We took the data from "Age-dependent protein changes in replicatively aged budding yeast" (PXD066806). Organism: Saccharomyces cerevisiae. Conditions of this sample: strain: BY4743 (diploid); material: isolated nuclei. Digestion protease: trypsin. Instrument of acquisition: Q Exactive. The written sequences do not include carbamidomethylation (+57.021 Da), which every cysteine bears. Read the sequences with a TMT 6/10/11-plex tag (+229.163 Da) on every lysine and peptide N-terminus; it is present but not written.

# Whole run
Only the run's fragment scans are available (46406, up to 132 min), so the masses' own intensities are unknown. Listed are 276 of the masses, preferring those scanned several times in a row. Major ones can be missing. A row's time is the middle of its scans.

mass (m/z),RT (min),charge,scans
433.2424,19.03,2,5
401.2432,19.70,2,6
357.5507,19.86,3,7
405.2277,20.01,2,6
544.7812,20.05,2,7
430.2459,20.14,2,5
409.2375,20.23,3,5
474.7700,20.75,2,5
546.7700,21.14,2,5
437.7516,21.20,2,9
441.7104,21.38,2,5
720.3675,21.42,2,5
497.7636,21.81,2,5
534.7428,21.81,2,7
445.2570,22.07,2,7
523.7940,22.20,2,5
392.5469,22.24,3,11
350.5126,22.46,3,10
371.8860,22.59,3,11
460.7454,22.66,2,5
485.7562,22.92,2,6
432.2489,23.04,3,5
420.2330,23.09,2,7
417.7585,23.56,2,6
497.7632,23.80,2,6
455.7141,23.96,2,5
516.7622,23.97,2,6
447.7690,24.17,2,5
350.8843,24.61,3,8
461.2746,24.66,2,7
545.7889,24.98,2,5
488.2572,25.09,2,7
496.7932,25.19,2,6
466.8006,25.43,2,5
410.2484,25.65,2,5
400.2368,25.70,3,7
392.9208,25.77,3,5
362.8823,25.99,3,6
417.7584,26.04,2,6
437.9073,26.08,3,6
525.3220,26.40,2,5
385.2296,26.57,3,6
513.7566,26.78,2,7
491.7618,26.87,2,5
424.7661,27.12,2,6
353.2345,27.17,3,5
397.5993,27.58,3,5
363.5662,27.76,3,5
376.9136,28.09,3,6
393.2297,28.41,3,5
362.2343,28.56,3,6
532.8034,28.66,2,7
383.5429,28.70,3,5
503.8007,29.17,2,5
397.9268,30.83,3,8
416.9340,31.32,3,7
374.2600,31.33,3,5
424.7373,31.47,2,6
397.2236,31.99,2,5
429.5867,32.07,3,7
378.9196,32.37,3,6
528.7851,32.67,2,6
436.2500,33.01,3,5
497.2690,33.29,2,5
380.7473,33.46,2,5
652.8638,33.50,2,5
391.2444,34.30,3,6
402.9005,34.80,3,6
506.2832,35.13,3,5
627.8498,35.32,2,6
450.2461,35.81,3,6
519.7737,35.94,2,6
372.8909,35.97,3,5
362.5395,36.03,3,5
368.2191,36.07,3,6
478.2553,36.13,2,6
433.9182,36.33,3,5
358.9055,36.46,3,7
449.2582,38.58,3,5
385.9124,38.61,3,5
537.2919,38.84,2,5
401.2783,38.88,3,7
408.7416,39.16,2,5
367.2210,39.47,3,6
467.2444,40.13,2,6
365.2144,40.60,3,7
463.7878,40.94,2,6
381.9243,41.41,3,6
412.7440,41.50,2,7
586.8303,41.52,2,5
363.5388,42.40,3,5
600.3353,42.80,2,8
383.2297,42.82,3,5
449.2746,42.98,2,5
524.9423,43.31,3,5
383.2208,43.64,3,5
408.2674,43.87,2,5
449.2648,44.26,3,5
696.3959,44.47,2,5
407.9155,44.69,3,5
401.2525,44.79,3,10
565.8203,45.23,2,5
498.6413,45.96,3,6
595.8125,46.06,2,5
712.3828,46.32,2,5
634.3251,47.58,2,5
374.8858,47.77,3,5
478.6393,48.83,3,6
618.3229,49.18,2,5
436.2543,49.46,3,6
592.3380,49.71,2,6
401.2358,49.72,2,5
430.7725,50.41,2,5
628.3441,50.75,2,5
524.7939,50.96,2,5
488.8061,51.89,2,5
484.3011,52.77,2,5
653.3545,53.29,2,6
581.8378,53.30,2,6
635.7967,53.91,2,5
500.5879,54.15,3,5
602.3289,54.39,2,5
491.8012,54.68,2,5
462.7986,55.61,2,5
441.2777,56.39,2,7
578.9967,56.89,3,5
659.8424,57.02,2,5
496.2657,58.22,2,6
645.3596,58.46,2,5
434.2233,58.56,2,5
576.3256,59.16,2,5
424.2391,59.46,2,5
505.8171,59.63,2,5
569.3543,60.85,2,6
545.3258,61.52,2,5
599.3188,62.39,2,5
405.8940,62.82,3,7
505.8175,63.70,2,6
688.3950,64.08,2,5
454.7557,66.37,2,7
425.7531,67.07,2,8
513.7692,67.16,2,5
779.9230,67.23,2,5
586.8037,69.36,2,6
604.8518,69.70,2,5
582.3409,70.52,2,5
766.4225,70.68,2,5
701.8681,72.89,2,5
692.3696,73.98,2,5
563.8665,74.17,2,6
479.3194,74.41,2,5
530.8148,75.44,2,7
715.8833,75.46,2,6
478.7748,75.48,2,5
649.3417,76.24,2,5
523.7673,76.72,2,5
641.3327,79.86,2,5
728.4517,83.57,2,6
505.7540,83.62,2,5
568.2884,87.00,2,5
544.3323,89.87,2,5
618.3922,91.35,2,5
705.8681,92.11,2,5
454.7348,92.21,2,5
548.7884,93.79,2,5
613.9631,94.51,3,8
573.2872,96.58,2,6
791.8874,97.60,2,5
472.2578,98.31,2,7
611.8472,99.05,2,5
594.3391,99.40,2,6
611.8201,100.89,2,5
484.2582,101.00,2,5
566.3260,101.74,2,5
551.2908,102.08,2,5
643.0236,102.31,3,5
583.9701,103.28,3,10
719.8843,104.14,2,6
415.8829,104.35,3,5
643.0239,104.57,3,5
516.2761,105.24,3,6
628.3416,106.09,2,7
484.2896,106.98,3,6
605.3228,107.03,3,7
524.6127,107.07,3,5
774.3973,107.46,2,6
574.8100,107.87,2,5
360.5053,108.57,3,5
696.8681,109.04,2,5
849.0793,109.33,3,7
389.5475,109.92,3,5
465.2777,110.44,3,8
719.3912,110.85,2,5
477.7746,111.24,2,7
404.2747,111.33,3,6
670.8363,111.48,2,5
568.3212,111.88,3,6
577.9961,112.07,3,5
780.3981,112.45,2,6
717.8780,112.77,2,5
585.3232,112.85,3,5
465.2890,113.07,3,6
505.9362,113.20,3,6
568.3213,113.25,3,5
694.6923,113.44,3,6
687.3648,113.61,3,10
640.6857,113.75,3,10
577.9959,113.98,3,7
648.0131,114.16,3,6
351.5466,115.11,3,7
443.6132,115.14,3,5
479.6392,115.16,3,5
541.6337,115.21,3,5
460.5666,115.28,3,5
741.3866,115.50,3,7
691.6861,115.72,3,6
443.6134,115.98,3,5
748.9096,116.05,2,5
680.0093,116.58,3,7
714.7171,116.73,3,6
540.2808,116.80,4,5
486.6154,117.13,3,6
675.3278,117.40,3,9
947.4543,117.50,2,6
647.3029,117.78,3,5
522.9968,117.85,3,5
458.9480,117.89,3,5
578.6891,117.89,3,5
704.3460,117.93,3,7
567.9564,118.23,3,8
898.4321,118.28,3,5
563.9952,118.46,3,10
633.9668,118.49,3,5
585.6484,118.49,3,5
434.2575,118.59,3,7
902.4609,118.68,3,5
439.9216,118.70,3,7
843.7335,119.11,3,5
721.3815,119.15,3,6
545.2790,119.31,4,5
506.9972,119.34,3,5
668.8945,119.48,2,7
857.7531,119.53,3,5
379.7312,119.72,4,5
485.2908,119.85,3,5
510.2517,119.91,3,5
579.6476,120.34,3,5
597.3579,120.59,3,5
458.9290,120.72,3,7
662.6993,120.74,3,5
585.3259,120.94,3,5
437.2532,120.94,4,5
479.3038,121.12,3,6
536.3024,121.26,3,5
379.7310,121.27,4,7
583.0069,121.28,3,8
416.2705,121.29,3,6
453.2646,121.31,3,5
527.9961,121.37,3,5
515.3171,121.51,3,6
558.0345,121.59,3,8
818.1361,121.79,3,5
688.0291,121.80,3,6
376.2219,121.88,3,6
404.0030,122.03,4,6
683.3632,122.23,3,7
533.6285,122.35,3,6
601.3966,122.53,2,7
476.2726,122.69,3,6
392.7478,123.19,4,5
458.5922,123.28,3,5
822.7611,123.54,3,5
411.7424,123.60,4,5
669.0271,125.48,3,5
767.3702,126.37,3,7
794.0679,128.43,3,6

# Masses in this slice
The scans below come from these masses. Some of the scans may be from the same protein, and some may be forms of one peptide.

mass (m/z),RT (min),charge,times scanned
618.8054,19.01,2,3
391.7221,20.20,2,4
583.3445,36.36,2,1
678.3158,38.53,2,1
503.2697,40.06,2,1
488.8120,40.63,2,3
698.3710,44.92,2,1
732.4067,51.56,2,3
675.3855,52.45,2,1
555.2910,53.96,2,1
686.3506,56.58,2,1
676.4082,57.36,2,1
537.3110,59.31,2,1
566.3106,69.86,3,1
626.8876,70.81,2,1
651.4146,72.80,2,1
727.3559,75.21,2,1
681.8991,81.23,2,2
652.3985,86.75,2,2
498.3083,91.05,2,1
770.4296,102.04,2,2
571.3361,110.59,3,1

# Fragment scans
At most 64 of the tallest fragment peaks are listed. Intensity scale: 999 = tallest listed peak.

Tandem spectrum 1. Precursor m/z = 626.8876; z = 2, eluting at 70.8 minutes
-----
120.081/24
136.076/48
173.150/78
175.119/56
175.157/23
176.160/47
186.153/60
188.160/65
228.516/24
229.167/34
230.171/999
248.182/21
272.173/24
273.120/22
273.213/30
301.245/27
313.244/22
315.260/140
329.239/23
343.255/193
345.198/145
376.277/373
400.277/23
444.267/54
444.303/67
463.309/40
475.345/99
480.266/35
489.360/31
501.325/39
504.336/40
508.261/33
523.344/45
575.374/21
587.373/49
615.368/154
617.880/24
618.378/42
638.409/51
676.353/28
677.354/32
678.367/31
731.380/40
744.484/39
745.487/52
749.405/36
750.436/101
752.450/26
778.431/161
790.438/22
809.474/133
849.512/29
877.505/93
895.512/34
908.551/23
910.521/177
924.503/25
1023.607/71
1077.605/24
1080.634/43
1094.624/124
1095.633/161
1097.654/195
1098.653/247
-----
Suggested sequence: LTGNYVK (confidence 0.99)
Protein: FK506-binding protein 4 (FPR4, Q06205)
Fragment matches: 136.076 (immonium Y); 230.171 (tag ion); 273.120 (internal-TGN); 315.260 (a1); 343.255 (b1); 376.277 (y1); 444.303 (b2); 475.345 (y2); 501.325 (b3); 587.373 (a4); 615.368 (b4); 617.880 (p-H2O 2+); 618.378 (p-NH3 2+); 638.409 (y3); 750.436 (a5); 752.450 (y4); 778.431 (b5); 809.474 (y5); 877.505 (b6); 910.521 (y6)

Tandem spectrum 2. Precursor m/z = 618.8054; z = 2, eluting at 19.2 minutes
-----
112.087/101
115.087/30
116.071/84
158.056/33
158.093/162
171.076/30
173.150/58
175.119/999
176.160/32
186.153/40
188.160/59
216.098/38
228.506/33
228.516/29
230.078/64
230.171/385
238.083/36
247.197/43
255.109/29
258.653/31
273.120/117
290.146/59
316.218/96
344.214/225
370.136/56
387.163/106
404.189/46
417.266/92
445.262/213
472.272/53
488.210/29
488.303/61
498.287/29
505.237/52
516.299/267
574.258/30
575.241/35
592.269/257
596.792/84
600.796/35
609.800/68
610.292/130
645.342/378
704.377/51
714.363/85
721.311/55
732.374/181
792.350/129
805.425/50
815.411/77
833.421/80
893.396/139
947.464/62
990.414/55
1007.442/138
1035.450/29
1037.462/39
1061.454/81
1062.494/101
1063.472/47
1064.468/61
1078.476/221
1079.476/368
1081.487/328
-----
Suggested sequence: NTAESTNDR (confidence 0.99)
Protein: Endosomal protein P24B (EMP24, P32803)
Fragment matches: 112.087 (immonium R-NH3); 158.093 (y1-NH3); 175.119 (y1); 216.098 (internal-TN); 230.078 (internal-ND); 230.171 (tag ion); 273.120 (y2-NH3); 290.146 (y2); 316.218 (a1); 344.214 (b1); 387.163 (y3-NH3); 404.189 (y3); 417.266 (a2); 445.262 (b2); 488.210 (y4-NH3); 488.303 (a3); 498.287 (b3-H2O); 505.237 (y4); 516.299 (b3); 574.258 (y5-H2O); 575.241 (y5-NH3); 592.269 (y5); 609.800 (p-H2O 2+); 610.292 (p-NH3 2+); 645.342 (b4); 704.377 (a5); 714.363 (b5-H2O); 721.311 (y6); 732.374 (b5); 792.350 (y7); 805.425 (a6); 815.411 (b6-H2O); 833.421 (b6); 893.396 (y8); 947.464 (b7); 1062.494 (b8)

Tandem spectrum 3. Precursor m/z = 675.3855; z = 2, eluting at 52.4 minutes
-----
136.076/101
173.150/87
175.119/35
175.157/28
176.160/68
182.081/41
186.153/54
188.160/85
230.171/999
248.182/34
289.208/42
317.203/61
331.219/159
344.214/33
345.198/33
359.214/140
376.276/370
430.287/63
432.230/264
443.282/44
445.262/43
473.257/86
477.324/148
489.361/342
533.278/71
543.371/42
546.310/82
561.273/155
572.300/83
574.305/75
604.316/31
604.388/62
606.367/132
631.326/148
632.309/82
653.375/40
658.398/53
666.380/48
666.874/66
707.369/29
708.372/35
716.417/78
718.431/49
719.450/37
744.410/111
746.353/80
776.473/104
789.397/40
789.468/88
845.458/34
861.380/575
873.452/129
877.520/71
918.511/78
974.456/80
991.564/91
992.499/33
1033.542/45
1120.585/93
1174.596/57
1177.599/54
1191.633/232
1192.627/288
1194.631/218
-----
Suggested sequence: ENTGIETK (confidence 0.99)
Protein: Endosomal protein P24B (EMP24, P32803)
Fragment matches: 230.171 (tag ion); 331.219 (a1); 359.214 (b1); 376.276 (y1); 445.262 (a2); 473.257 (b2); 477.324 (y2); 546.310 (a3); 574.305 (b3); 606.367 (y3); 631.326 (b4); 666.380 (p-H2O 2+); 666.874 (p-NH3 2+); 716.417 (a5); 719.450 (y4); 744.410 (b5); 776.473 (y5); 845.458 (a6); 873.452 (b6); 877.520 (y6); 991.564 (y7)

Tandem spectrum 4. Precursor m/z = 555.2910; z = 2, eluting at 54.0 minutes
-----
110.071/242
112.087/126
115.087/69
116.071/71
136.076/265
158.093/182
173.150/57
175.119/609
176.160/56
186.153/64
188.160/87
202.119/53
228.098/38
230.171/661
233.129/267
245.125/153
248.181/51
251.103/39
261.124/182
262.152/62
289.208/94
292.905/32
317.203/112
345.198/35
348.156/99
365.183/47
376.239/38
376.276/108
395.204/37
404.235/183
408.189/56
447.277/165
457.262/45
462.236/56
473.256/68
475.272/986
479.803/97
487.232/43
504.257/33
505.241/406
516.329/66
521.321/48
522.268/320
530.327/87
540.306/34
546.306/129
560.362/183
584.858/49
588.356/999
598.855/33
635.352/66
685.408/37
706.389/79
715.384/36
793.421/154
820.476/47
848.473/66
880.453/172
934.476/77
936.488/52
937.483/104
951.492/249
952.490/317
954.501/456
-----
Suggested sequence: unidentified

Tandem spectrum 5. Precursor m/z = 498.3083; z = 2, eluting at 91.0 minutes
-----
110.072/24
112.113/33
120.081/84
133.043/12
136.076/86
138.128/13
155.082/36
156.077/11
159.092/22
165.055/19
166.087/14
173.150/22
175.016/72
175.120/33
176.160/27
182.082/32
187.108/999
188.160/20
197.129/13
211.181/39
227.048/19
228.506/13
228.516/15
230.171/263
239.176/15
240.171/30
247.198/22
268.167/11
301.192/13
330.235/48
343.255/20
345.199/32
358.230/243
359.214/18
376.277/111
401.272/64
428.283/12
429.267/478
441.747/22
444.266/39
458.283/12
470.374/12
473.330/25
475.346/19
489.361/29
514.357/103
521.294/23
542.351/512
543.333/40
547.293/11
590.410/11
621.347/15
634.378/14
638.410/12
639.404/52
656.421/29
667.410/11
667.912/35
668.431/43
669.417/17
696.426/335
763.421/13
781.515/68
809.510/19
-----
Suggested sequence: QALPGIPA (confidence 0.95)
Protein: FK506-binding protein 4 (FPR4, Q06205) (or a close relative)
Fragment matches: 155.082 (internal-PG); 187.108 (y2); 230.171 (tag ion); 268.167 (internal-LPG); 330.235 (a1); 358.230 (b1); 401.272 (a2); 429.267 (b2); 514.357 (a3); 542.351 (b3); 639.404 (b4); 668.431 (a5); 696.426 (b5); 781.515 (a6); 809.510 (b6)

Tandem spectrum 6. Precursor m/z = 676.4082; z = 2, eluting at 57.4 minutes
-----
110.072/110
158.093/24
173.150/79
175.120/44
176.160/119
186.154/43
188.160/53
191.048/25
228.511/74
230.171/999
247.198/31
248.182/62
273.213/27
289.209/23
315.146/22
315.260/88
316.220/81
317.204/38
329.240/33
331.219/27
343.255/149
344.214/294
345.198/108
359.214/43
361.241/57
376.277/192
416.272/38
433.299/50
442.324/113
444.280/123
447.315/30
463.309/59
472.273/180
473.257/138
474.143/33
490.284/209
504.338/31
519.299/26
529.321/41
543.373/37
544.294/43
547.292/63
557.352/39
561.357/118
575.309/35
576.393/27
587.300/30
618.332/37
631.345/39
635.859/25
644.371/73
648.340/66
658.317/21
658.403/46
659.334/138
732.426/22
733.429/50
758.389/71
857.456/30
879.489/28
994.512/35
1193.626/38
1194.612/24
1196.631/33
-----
Suggested sequence: no reliable match

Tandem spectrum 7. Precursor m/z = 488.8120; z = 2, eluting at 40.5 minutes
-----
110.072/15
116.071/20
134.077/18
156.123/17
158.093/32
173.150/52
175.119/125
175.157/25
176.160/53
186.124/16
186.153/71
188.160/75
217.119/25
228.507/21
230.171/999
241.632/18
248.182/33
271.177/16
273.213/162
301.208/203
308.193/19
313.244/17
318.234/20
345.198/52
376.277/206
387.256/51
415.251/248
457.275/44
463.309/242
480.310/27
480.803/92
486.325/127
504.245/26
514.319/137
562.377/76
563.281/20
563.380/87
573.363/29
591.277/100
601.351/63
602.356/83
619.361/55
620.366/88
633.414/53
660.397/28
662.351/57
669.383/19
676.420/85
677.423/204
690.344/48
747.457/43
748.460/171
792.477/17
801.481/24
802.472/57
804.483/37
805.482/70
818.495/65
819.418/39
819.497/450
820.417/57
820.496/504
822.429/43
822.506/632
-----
Suggested sequence: no peptide assigned

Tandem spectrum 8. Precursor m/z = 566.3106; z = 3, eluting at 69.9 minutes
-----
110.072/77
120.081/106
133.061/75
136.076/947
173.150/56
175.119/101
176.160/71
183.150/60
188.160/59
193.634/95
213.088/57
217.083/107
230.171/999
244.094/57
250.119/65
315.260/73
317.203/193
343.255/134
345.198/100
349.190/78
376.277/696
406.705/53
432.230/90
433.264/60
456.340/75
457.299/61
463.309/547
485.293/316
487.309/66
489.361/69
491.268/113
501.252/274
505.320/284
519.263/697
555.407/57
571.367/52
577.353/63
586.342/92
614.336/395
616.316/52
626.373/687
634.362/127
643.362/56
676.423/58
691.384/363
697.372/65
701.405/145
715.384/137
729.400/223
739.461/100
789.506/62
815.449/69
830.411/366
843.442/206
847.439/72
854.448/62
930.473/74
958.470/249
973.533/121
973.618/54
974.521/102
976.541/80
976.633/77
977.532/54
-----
Suggested sequence: SPAETDQIYSK (confidence 0.99)
Protein: Ribosome quality control complex subunit 2 (RQC2, Q12532)
Fragment matches: 136.076 (immonium Y); 217.083 (internal-TD); 230.171 (tag ion); 244.094 (internal-DQ); 317.203 (b1); 376.277 (y1); 457.299 (a3); 463.309 (y2); 485.293 (b3); 586.342 (a4); 614.336 (b4); 626.373 (y3); 697.372 (b5-H2O); 715.384 (b5); 739.461 (y4); 830.411 (b6); 930.473 (a7); 958.470 (b7)

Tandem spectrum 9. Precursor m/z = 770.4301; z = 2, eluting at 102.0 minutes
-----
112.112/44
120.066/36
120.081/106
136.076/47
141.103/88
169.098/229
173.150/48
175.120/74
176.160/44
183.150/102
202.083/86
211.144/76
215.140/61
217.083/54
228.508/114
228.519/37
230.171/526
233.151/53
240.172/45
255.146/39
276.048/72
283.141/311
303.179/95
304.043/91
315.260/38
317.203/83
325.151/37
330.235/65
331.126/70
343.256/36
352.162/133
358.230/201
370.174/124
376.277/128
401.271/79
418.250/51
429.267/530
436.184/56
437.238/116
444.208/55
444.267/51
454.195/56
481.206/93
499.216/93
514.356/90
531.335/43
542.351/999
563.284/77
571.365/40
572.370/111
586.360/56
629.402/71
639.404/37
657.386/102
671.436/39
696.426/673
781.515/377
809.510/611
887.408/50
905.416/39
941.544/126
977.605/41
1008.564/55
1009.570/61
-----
Against scan 5, the neutral mass is about 544.24 Da heavier. The peaks in common include scan 5's b1, b2, b3, b4, b5 and b6.
Suggested sequence: QALPGIPANSELT (confidence 0.99)
Protein: FK506-binding protein 4 (FPR4, Q06205) (or a close relative)
Fragment matches: 120.066 (y1); 141.103 (internal-PA-CO); 169.098 (internal-PA); 183.150 (internal-LP-CO); 202.083 (internal-NS); 211.144 (internal-LP); 215.140 (y2-H2O); 217.083 (internal-SE); 230.171 (tag ion); 233.151 (y2); 283.141 (internal-PAN); 330.235 (a1); 331.126 (internal-NSE); 358.230 (b1); 370.174 (internal-PANS); 401.271 (a2); 429.267 (b2); 444.208 (internal-NSEL); 499.216 (internal-PANSE); 514.356 (a3); 542.351 (b3); 639.404 (b4); 696.426 (b5); 781.515 (a6); 809.510 (b6); 977.605 (b8)

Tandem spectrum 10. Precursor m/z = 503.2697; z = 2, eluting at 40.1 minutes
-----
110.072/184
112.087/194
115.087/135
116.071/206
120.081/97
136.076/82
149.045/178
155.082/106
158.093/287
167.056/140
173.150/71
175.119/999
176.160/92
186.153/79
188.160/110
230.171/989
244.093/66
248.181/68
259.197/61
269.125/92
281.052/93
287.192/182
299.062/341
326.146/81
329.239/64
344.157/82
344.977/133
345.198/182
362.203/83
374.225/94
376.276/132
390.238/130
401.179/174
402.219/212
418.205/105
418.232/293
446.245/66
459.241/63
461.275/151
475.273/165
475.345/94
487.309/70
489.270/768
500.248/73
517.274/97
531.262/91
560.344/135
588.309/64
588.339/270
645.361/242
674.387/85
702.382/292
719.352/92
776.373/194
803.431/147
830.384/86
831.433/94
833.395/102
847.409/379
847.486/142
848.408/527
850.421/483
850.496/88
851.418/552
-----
Suggested sequence: GMAVGGER (confidence 0.99)
Protein: FK506-binding protein 4 (FPR4, Q06205)
Fragment matches: 112.087 (immonium R-NH3); 158.093 (y1-NH3); 175.119 (y1); 230.171 (tag ion); 244.093 (internal-GGE); 259.197 (a1); 287.192 (b1); 344.157 (y3-NH3); 390.238 (a2); 401.179 (y4-NH3); 418.205 (y4); 418.232 (b2); 461.275 (a3); 489.270 (b3); 500.248 (y5-NH3); 517.274 (y5); 560.344 (a4); 588.309 (y6); 588.339 (b4); 645.361 (b5); 674.387 (a6); 702.382 (b6); 719.352 (y7)

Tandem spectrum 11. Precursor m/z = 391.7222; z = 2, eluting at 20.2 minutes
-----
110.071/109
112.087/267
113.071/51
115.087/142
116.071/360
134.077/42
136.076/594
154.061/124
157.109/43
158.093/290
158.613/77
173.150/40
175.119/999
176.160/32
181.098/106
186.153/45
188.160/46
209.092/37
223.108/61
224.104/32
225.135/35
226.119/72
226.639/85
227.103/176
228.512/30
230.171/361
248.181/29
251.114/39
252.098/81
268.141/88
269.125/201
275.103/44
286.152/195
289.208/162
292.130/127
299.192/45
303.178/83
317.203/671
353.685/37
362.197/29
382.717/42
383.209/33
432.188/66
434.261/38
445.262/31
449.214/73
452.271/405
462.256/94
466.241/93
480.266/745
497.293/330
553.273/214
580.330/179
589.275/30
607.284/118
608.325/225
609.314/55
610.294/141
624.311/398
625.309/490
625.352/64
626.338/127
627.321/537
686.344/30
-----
Suggested sequence: not identified

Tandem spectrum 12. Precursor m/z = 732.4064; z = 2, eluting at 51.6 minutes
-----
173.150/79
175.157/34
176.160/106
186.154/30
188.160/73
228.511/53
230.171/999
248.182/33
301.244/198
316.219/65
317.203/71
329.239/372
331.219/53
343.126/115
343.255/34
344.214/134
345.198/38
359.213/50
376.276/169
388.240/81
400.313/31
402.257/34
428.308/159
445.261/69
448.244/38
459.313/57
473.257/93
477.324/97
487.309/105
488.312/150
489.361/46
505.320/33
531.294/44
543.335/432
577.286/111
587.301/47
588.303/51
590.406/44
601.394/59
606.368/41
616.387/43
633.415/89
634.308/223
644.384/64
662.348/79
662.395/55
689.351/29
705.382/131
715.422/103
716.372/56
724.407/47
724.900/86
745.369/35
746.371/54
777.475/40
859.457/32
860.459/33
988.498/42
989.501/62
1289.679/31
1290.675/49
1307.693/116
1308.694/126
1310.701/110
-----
Against scan 3, this peptide measures about 114.04 Da heavier. Shared peaks include that scan's y1, y2 and y3. Moved by the same mass: scan 3's b1 to 473.257 (b2 here), b2 to 587.301 (b3 here), b4 to 745.369 (b5 here).
Suggested sequence: NENTGIETK (confidence 0.90)
Protein: Endosomal protein P24B (EMP24, P32803)
Fragment matches: 230.171 (tag ion); 316.219 (a1); 344.214 (b1); 376.276 (y1); 445.261 (a2); 459.313 (y2-H2O); 473.257 (b2); 477.324 (y2); 587.301 (b3); 606.368 (y3); 745.369 (b5)

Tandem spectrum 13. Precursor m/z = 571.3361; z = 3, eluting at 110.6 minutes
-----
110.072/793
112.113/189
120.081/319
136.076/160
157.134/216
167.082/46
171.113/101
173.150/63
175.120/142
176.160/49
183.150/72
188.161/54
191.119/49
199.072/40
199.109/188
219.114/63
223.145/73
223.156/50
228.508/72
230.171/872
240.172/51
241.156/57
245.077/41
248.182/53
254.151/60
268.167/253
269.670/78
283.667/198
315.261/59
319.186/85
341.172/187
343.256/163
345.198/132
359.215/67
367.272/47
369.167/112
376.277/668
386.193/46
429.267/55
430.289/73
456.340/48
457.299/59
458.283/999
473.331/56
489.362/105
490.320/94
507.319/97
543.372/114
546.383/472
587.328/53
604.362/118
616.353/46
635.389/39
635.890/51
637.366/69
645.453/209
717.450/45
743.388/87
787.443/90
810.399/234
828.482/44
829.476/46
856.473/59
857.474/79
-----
Suggested sequence: no reliable match

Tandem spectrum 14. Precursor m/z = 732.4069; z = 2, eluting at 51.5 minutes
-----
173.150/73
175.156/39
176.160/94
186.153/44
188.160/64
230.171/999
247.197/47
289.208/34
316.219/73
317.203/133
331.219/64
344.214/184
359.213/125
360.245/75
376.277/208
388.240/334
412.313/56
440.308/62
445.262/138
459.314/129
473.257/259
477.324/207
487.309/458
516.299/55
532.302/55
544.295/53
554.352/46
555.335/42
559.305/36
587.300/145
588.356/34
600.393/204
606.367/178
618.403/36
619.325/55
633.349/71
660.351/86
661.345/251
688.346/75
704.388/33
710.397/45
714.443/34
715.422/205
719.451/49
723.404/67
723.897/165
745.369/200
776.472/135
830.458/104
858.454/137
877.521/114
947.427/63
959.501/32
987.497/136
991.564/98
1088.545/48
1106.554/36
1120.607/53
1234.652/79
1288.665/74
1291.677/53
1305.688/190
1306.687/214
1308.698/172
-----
The same precursor as scan 12 and at about the same time. Shared peaks include that scan's b1, b2, b3, b5, y1, y2 and y3.
Suggested sequence: NENTGIETK (confidence 0.99)
Protein: Endosomal protein P24B (EMP24, P32803)
Fragment matches: 230.171 (tag ion); 316.219 (a1); 344.214 (b1); 376.277 (y1); 445.262 (a2); 459.314 (y2-H2O); 473.257 (b2); 477.324 (y2); 559.305 (a3); 587.300 (b3); 588.356 (y3-H2O); 606.367 (y3); 660.351 (a4); 688.346 (b4); 719.451 (y4); 723.404 (p-H2O 2+); 723.897 (p-NH3 2+); 745.369 (b5); 776.472 (y5); 830.458 (a6); 858.454 (b6); 877.521 (y6); 959.501 (a7); 987.497 (b7); 991.564 (y7); 1088.545 (b8); 1120.607 (y8)

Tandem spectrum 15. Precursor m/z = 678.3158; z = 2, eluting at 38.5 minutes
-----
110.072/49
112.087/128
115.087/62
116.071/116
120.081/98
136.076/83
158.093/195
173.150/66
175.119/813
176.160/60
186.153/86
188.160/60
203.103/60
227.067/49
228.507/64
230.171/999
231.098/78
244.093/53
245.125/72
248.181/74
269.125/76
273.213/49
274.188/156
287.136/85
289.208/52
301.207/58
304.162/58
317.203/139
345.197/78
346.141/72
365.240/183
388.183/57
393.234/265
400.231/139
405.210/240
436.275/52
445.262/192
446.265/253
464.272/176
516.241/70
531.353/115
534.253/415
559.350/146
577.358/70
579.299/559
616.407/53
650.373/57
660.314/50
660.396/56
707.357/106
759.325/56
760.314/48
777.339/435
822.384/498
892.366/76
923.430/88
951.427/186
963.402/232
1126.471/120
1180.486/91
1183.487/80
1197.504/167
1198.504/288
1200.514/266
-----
Suggested sequence: YADQDETER (confidence 0.99)
Protein: Ribosome quality control complex subunit 2 (RQC2, Q12532)
Fragment matches: 112.087 (immonium R-NH3); 136.076 (immonium Y); 158.093 (y1-NH3); 175.119 (y1); 203.103 (internal-ET-CO); 230.171 (tag ion); 231.098 (internal-ET); 244.093 (internal-DQ); 287.136 (y2-NH3); 304.162 (y2); 365.240 (a1); 388.183 (y3-NH3); 393.234 (b1); 405.210 (y3); 436.275 (a2); 446.265 (b2-H2O); 464.272 (b2); 516.241 (y4-H2O); 534.253 (y4); 579.299 (b3); 707.357 (b4); 759.325 (y6-H2O); 760.314 (y6-NH3); 777.339 (y6); 822.384 (b5); 892.366 (y7); 923.430 (a6); 951.427 (b6); 963.402 (y8)

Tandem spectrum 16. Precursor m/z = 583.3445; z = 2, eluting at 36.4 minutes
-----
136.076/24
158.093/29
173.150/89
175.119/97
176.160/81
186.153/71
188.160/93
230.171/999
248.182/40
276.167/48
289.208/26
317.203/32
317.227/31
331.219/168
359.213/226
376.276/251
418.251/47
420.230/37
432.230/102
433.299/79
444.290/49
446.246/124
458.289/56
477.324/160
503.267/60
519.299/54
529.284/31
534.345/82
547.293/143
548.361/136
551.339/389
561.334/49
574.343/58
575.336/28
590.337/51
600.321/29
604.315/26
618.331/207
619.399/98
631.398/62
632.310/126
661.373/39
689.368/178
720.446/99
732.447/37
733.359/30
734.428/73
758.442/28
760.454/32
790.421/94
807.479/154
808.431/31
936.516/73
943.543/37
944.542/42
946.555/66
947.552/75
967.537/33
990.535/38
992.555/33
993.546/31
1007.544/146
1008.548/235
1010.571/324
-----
Suggested sequence: ESTAATK (confidence 0.99)
Protein: Phosphatidate cytidylyltransferase (CDS1, P38221)
Fragment matches: 230.171 (tag ion); 331.219 (a1); 359.213 (b1); 376.276 (y1); 418.251 (a2); 446.246 (b2); 477.324 (y2); 519.299 (a3); 529.284 (b3-H2O); 547.293 (b3); 548.361 (y3); 574.343 (p-H2O 2+); 590.337 (a4); 600.321 (b4-H2O); 618.331 (b4); 619.399 (y4); 661.373 (a5); 689.368 (b5); 720.446 (y5); 790.421 (b6); 807.479 (y6)

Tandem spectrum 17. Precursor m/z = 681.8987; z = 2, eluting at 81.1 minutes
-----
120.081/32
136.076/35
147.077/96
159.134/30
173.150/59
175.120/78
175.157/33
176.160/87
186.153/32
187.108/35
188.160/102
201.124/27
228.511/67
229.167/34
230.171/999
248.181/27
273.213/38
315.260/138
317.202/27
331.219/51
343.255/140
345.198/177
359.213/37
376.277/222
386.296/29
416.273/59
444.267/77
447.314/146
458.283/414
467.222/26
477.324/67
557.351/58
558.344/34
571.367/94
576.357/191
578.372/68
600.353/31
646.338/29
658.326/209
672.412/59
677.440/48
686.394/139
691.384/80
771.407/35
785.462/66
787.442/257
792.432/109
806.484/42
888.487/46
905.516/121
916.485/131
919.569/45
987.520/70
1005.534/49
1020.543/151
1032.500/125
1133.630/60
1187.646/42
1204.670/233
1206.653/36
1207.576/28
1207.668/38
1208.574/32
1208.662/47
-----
Suggested sequence: IDLTDEAK (confidence 0.99)
Protein: Heat shock protein 78, mitochondrial (HSP78, P33416)
Fragment matches: 230.171 (tag ion); 315.260 (a1); 343.255 (b1); 376.277 (y1); 447.314 (y2); 458.283 (b2); 558.344 (y3-H2O); 571.367 (b3); 576.357 (y3); 672.412 (b4); 691.384 (y4); 787.442 (b5); 792.432 (y5); 888.487 (y6-NH3); 905.516 (y6); 916.485 (b6); 987.520 (b7); 1020.543 (y7)

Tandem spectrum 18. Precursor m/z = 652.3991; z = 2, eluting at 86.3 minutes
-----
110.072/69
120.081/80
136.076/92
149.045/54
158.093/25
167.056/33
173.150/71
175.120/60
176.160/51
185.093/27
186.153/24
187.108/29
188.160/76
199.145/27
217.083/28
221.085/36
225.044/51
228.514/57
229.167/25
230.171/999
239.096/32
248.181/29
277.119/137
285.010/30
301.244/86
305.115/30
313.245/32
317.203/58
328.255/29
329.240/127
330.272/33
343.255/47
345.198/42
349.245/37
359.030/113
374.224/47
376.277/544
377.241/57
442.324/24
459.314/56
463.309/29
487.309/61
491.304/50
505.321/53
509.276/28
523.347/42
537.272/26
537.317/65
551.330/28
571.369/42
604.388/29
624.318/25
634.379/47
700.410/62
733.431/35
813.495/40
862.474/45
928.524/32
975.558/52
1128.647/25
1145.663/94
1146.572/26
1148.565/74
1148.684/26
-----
Suggested sequence: VLEEIDK (confidence 0.99)
Protein: Heat shock protein 78, mitochondrial (HSP78, P33416)
Fragment matches: 230.171 (tag ion); 301.244 (a1); 329.240 (b1); 376.277 (y1); 442.324 (b2); 491.304 (y2); 571.369 (b3); 604.388 (y3); 700.410 (b4); 733.431 (y4); 813.495 (b5); 862.474 (y5); 928.524 (b6); 975.558 (y6)

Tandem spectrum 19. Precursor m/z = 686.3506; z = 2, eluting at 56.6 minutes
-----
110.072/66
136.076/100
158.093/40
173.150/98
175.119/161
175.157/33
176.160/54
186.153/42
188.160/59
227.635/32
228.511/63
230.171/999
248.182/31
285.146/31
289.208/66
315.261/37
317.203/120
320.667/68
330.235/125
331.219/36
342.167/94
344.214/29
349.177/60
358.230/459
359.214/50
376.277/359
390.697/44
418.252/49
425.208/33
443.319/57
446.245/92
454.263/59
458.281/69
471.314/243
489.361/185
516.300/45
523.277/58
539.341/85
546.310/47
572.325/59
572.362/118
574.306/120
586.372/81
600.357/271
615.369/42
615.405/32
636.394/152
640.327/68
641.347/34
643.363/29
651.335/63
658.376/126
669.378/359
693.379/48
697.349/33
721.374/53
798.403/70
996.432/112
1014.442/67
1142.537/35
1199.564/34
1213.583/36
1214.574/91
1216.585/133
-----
Suggested sequence: SEQFCDK (confidence 0.95)
Protein: GTPase-activating protein GYP2 (MDR1, P53258)
Fragment matches: 230.171 (tag ion); 289.208 (a1); 317.203 (b1); 376.277 (y1); 390.697 (y4-H2O 2+); 418.252 (a2); 446.245 (b2); 546.310 (a3); 574.306 (b3); 651.335 (y3); 693.379 (a4); 721.374 (b4); 798.403 (y4); 996.432 (b6)

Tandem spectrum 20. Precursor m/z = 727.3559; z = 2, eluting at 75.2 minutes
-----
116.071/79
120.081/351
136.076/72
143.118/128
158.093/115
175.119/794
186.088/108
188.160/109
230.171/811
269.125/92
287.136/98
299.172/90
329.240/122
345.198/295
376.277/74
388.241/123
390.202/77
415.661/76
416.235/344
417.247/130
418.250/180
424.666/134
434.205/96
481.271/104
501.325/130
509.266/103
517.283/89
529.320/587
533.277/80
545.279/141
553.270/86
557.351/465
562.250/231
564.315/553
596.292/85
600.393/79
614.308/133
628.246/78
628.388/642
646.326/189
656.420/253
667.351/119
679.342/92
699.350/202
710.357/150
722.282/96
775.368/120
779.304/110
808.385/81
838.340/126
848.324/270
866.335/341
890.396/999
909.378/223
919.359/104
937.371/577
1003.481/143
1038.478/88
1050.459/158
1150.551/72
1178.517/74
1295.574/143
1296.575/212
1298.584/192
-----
Suggested sequence: GETEEDIFER (confidence 0.99)
Protein: Uncharacterized protein YNL108C (YNL108C, P53929)
Fragment matches: 120.081 (immonium F); 158.093 (y1-NH3); 175.119 (y1); 230.171 (tag ion); 287.136 (y2-NH3); 388.241 (a2); 390.202 (internal-IFE); 416.235 (b2); 434.205 (y3-NH3); 517.283 (b3); 564.315 (y4); 646.326 (b4); 679.342 (y5); 775.368 (b5); 808.385 (y6); 890.396 (b6); 1003.481 (b7); 1038.478 (y8); 1150.551 (b8)

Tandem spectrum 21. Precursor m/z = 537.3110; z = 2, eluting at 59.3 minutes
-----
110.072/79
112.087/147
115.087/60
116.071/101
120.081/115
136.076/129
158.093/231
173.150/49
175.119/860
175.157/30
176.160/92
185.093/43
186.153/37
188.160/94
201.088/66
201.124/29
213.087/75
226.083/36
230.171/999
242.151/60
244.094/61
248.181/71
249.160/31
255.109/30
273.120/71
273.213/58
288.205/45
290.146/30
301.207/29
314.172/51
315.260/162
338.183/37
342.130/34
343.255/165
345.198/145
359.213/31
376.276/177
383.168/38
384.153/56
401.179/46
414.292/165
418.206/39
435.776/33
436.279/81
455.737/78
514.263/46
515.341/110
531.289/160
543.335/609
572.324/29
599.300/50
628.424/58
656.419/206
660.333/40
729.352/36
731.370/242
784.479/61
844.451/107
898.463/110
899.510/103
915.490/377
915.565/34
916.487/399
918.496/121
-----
Suggested sequence: IAEIQDR (confidence 0.99)
Protein: Heat shock protein 78, mitochondrial (HSP78, P33416)
Fragment matches: 112.087 (immonium R-NH3); 158.093 (y1-NH3); 175.119 (y1); 201.088 (internal-AE); 230.171 (tag ion); 242.151 (internal-IQ); 244.094 (internal-QD); 273.120 (y2-NH3); 290.146 (y2); 314.172 (internal-AEI); 315.260 (a1); 343.255 (b1); 401.179 (y3-NH3); 414.292 (b2); 418.206 (y3); 514.263 (y4-NH3); 515.341 (a3); 531.289 (y4); 543.335 (b3); 628.424 (a4); 656.419 (b4); 660.333 (y5); 731.370 (y6); 784.479 (b5); 899.510 (b6)

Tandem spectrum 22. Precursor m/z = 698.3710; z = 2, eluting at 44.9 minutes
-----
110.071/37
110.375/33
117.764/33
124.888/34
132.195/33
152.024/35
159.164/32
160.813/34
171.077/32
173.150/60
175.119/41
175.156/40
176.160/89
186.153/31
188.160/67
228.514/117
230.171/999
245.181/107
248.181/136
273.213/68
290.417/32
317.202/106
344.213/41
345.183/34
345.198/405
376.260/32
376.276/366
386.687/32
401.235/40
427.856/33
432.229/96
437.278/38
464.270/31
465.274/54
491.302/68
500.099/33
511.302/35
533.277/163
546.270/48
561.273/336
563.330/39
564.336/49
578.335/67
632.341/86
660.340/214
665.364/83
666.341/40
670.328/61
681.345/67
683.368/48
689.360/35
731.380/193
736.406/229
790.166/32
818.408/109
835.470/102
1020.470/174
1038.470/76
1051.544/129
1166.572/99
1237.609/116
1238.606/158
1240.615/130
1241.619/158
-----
Suggested sequence: DSEVASSDK (confidence 0.99)
Protein: Dihydroorotase (URA4, P20051)
Fragment matches: 230.171 (tag ion); 317.202 (a1); 345.198 (b1); 376.276 (y1); 432.229 (b2); 491.302 (y2); 533.277 (a3); 561.273 (b3); 578.335 (y3); 660.340 (b4); 665.364 (y4); 689.360 (p-H2O 2+); 731.380 (b5); 736.406 (y5); 818.408 (b6); 835.470 (y6); 1020.470 (b8); 1051.544 (y8)

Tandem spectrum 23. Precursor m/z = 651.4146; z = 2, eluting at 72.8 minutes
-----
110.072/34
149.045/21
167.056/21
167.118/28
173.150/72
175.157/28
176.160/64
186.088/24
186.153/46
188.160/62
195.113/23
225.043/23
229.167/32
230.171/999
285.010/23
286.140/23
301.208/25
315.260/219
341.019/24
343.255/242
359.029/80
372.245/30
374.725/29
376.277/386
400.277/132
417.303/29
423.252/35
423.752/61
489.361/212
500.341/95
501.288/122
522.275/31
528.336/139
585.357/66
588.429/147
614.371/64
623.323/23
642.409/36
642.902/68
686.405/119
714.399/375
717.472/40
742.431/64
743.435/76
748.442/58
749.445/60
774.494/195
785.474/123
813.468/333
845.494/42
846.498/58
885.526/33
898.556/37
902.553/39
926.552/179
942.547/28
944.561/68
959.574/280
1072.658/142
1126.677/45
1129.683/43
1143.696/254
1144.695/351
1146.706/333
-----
Suggested sequence: LGQGEVIK (confidence 0.99)
Protein: FK506-binding protein 4 (FPR4, Q06205)
Fragment matches: 186.088 (internal-GQ); 230.171 (tag ion); 286.140 (internal-GEV); 315.260 (a1); 343.255 (b1); 376.277 (y1); 400.277 (b2); 489.361 (y2); 500.341 (a3); 528.336 (b3); 585.357 (b4); 588.429 (y3); 642.409 (p-H2O 2+); 642.902 (p-NH3 2+); 686.405 (a5); 714.399 (b5); 717.472 (y4); 774.494 (y5); 785.474 (a6); 813.468 (b6); 885.526 (y6-NH3); 898.556 (a7); 902.553 (y6); 926.552 (b7); 942.547 (y7-NH3); 959.574 (y7)

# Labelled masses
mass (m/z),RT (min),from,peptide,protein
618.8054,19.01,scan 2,NTAESTNDR,EMP24
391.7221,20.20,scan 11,unlabelled,-
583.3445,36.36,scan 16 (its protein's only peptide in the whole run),ESTAATK,CDS1 (rests on one peptide)
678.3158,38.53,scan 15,YADQDETER,RQC2
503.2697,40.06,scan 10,GMAVGGER,FPR4
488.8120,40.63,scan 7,unlabelled,-
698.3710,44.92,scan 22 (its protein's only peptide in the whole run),DSEVASSDK,URA4 (rests on one peptide)
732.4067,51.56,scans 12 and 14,NENTGIETK,EMP24
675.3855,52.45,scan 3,ENTGIETK,EMP24
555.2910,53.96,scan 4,unlabelled,-
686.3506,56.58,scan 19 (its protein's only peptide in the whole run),SEQFCDK,MDR1 (rests on one peptide)
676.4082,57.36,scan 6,unlabelled,-
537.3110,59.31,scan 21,IAEIQDR,HSP78
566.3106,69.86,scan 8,SPAETDQIYSK,RQC2
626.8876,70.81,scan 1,LTGNYVK,FPR4
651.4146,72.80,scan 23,LGQGEVIK,FPR4
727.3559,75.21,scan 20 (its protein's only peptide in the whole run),GETEEDIFER,YNL108C (rests on one peptide)
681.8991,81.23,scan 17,IDLTDEAK,HSP78
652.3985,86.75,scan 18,VLEEIDK,HSP78
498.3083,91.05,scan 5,QALPGIPA,FPR4 (or a close relative)
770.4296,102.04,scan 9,QALPGIPANSELT,FPR4 (or a close relative)
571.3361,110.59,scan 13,unlabelled,-

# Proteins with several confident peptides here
- Scans 1, 5, 9, 10 and 23: 5 peptides of FK506-binding protein 4 (FPR4, Q06205). These scans cover residues 159-165, 336-343, 351-358 and 371-383 of its 392 residues. 2 of the peptides could also come from a close relative.
- Scans 2, 3, 12 and 14: 3 peptides of Endosomal protein P24B (EMP24, P32803). These scans cover residues 102-110 and 162-170 of its 203 residues.
- Scans 8 and 15: 2 peptides of Ribosome quality control complex subunit 2 (RQC2, Q12532). These scans cover residues 593-603 and 851-859 of its 1038 residues.
- Scans 17, 18 and 21: 3 peptides of Heat shock protein 78, mitochondrial (HSP78, P33416). These scans cover residues 199-205, 719-725 and 733-740 of its 811 residues.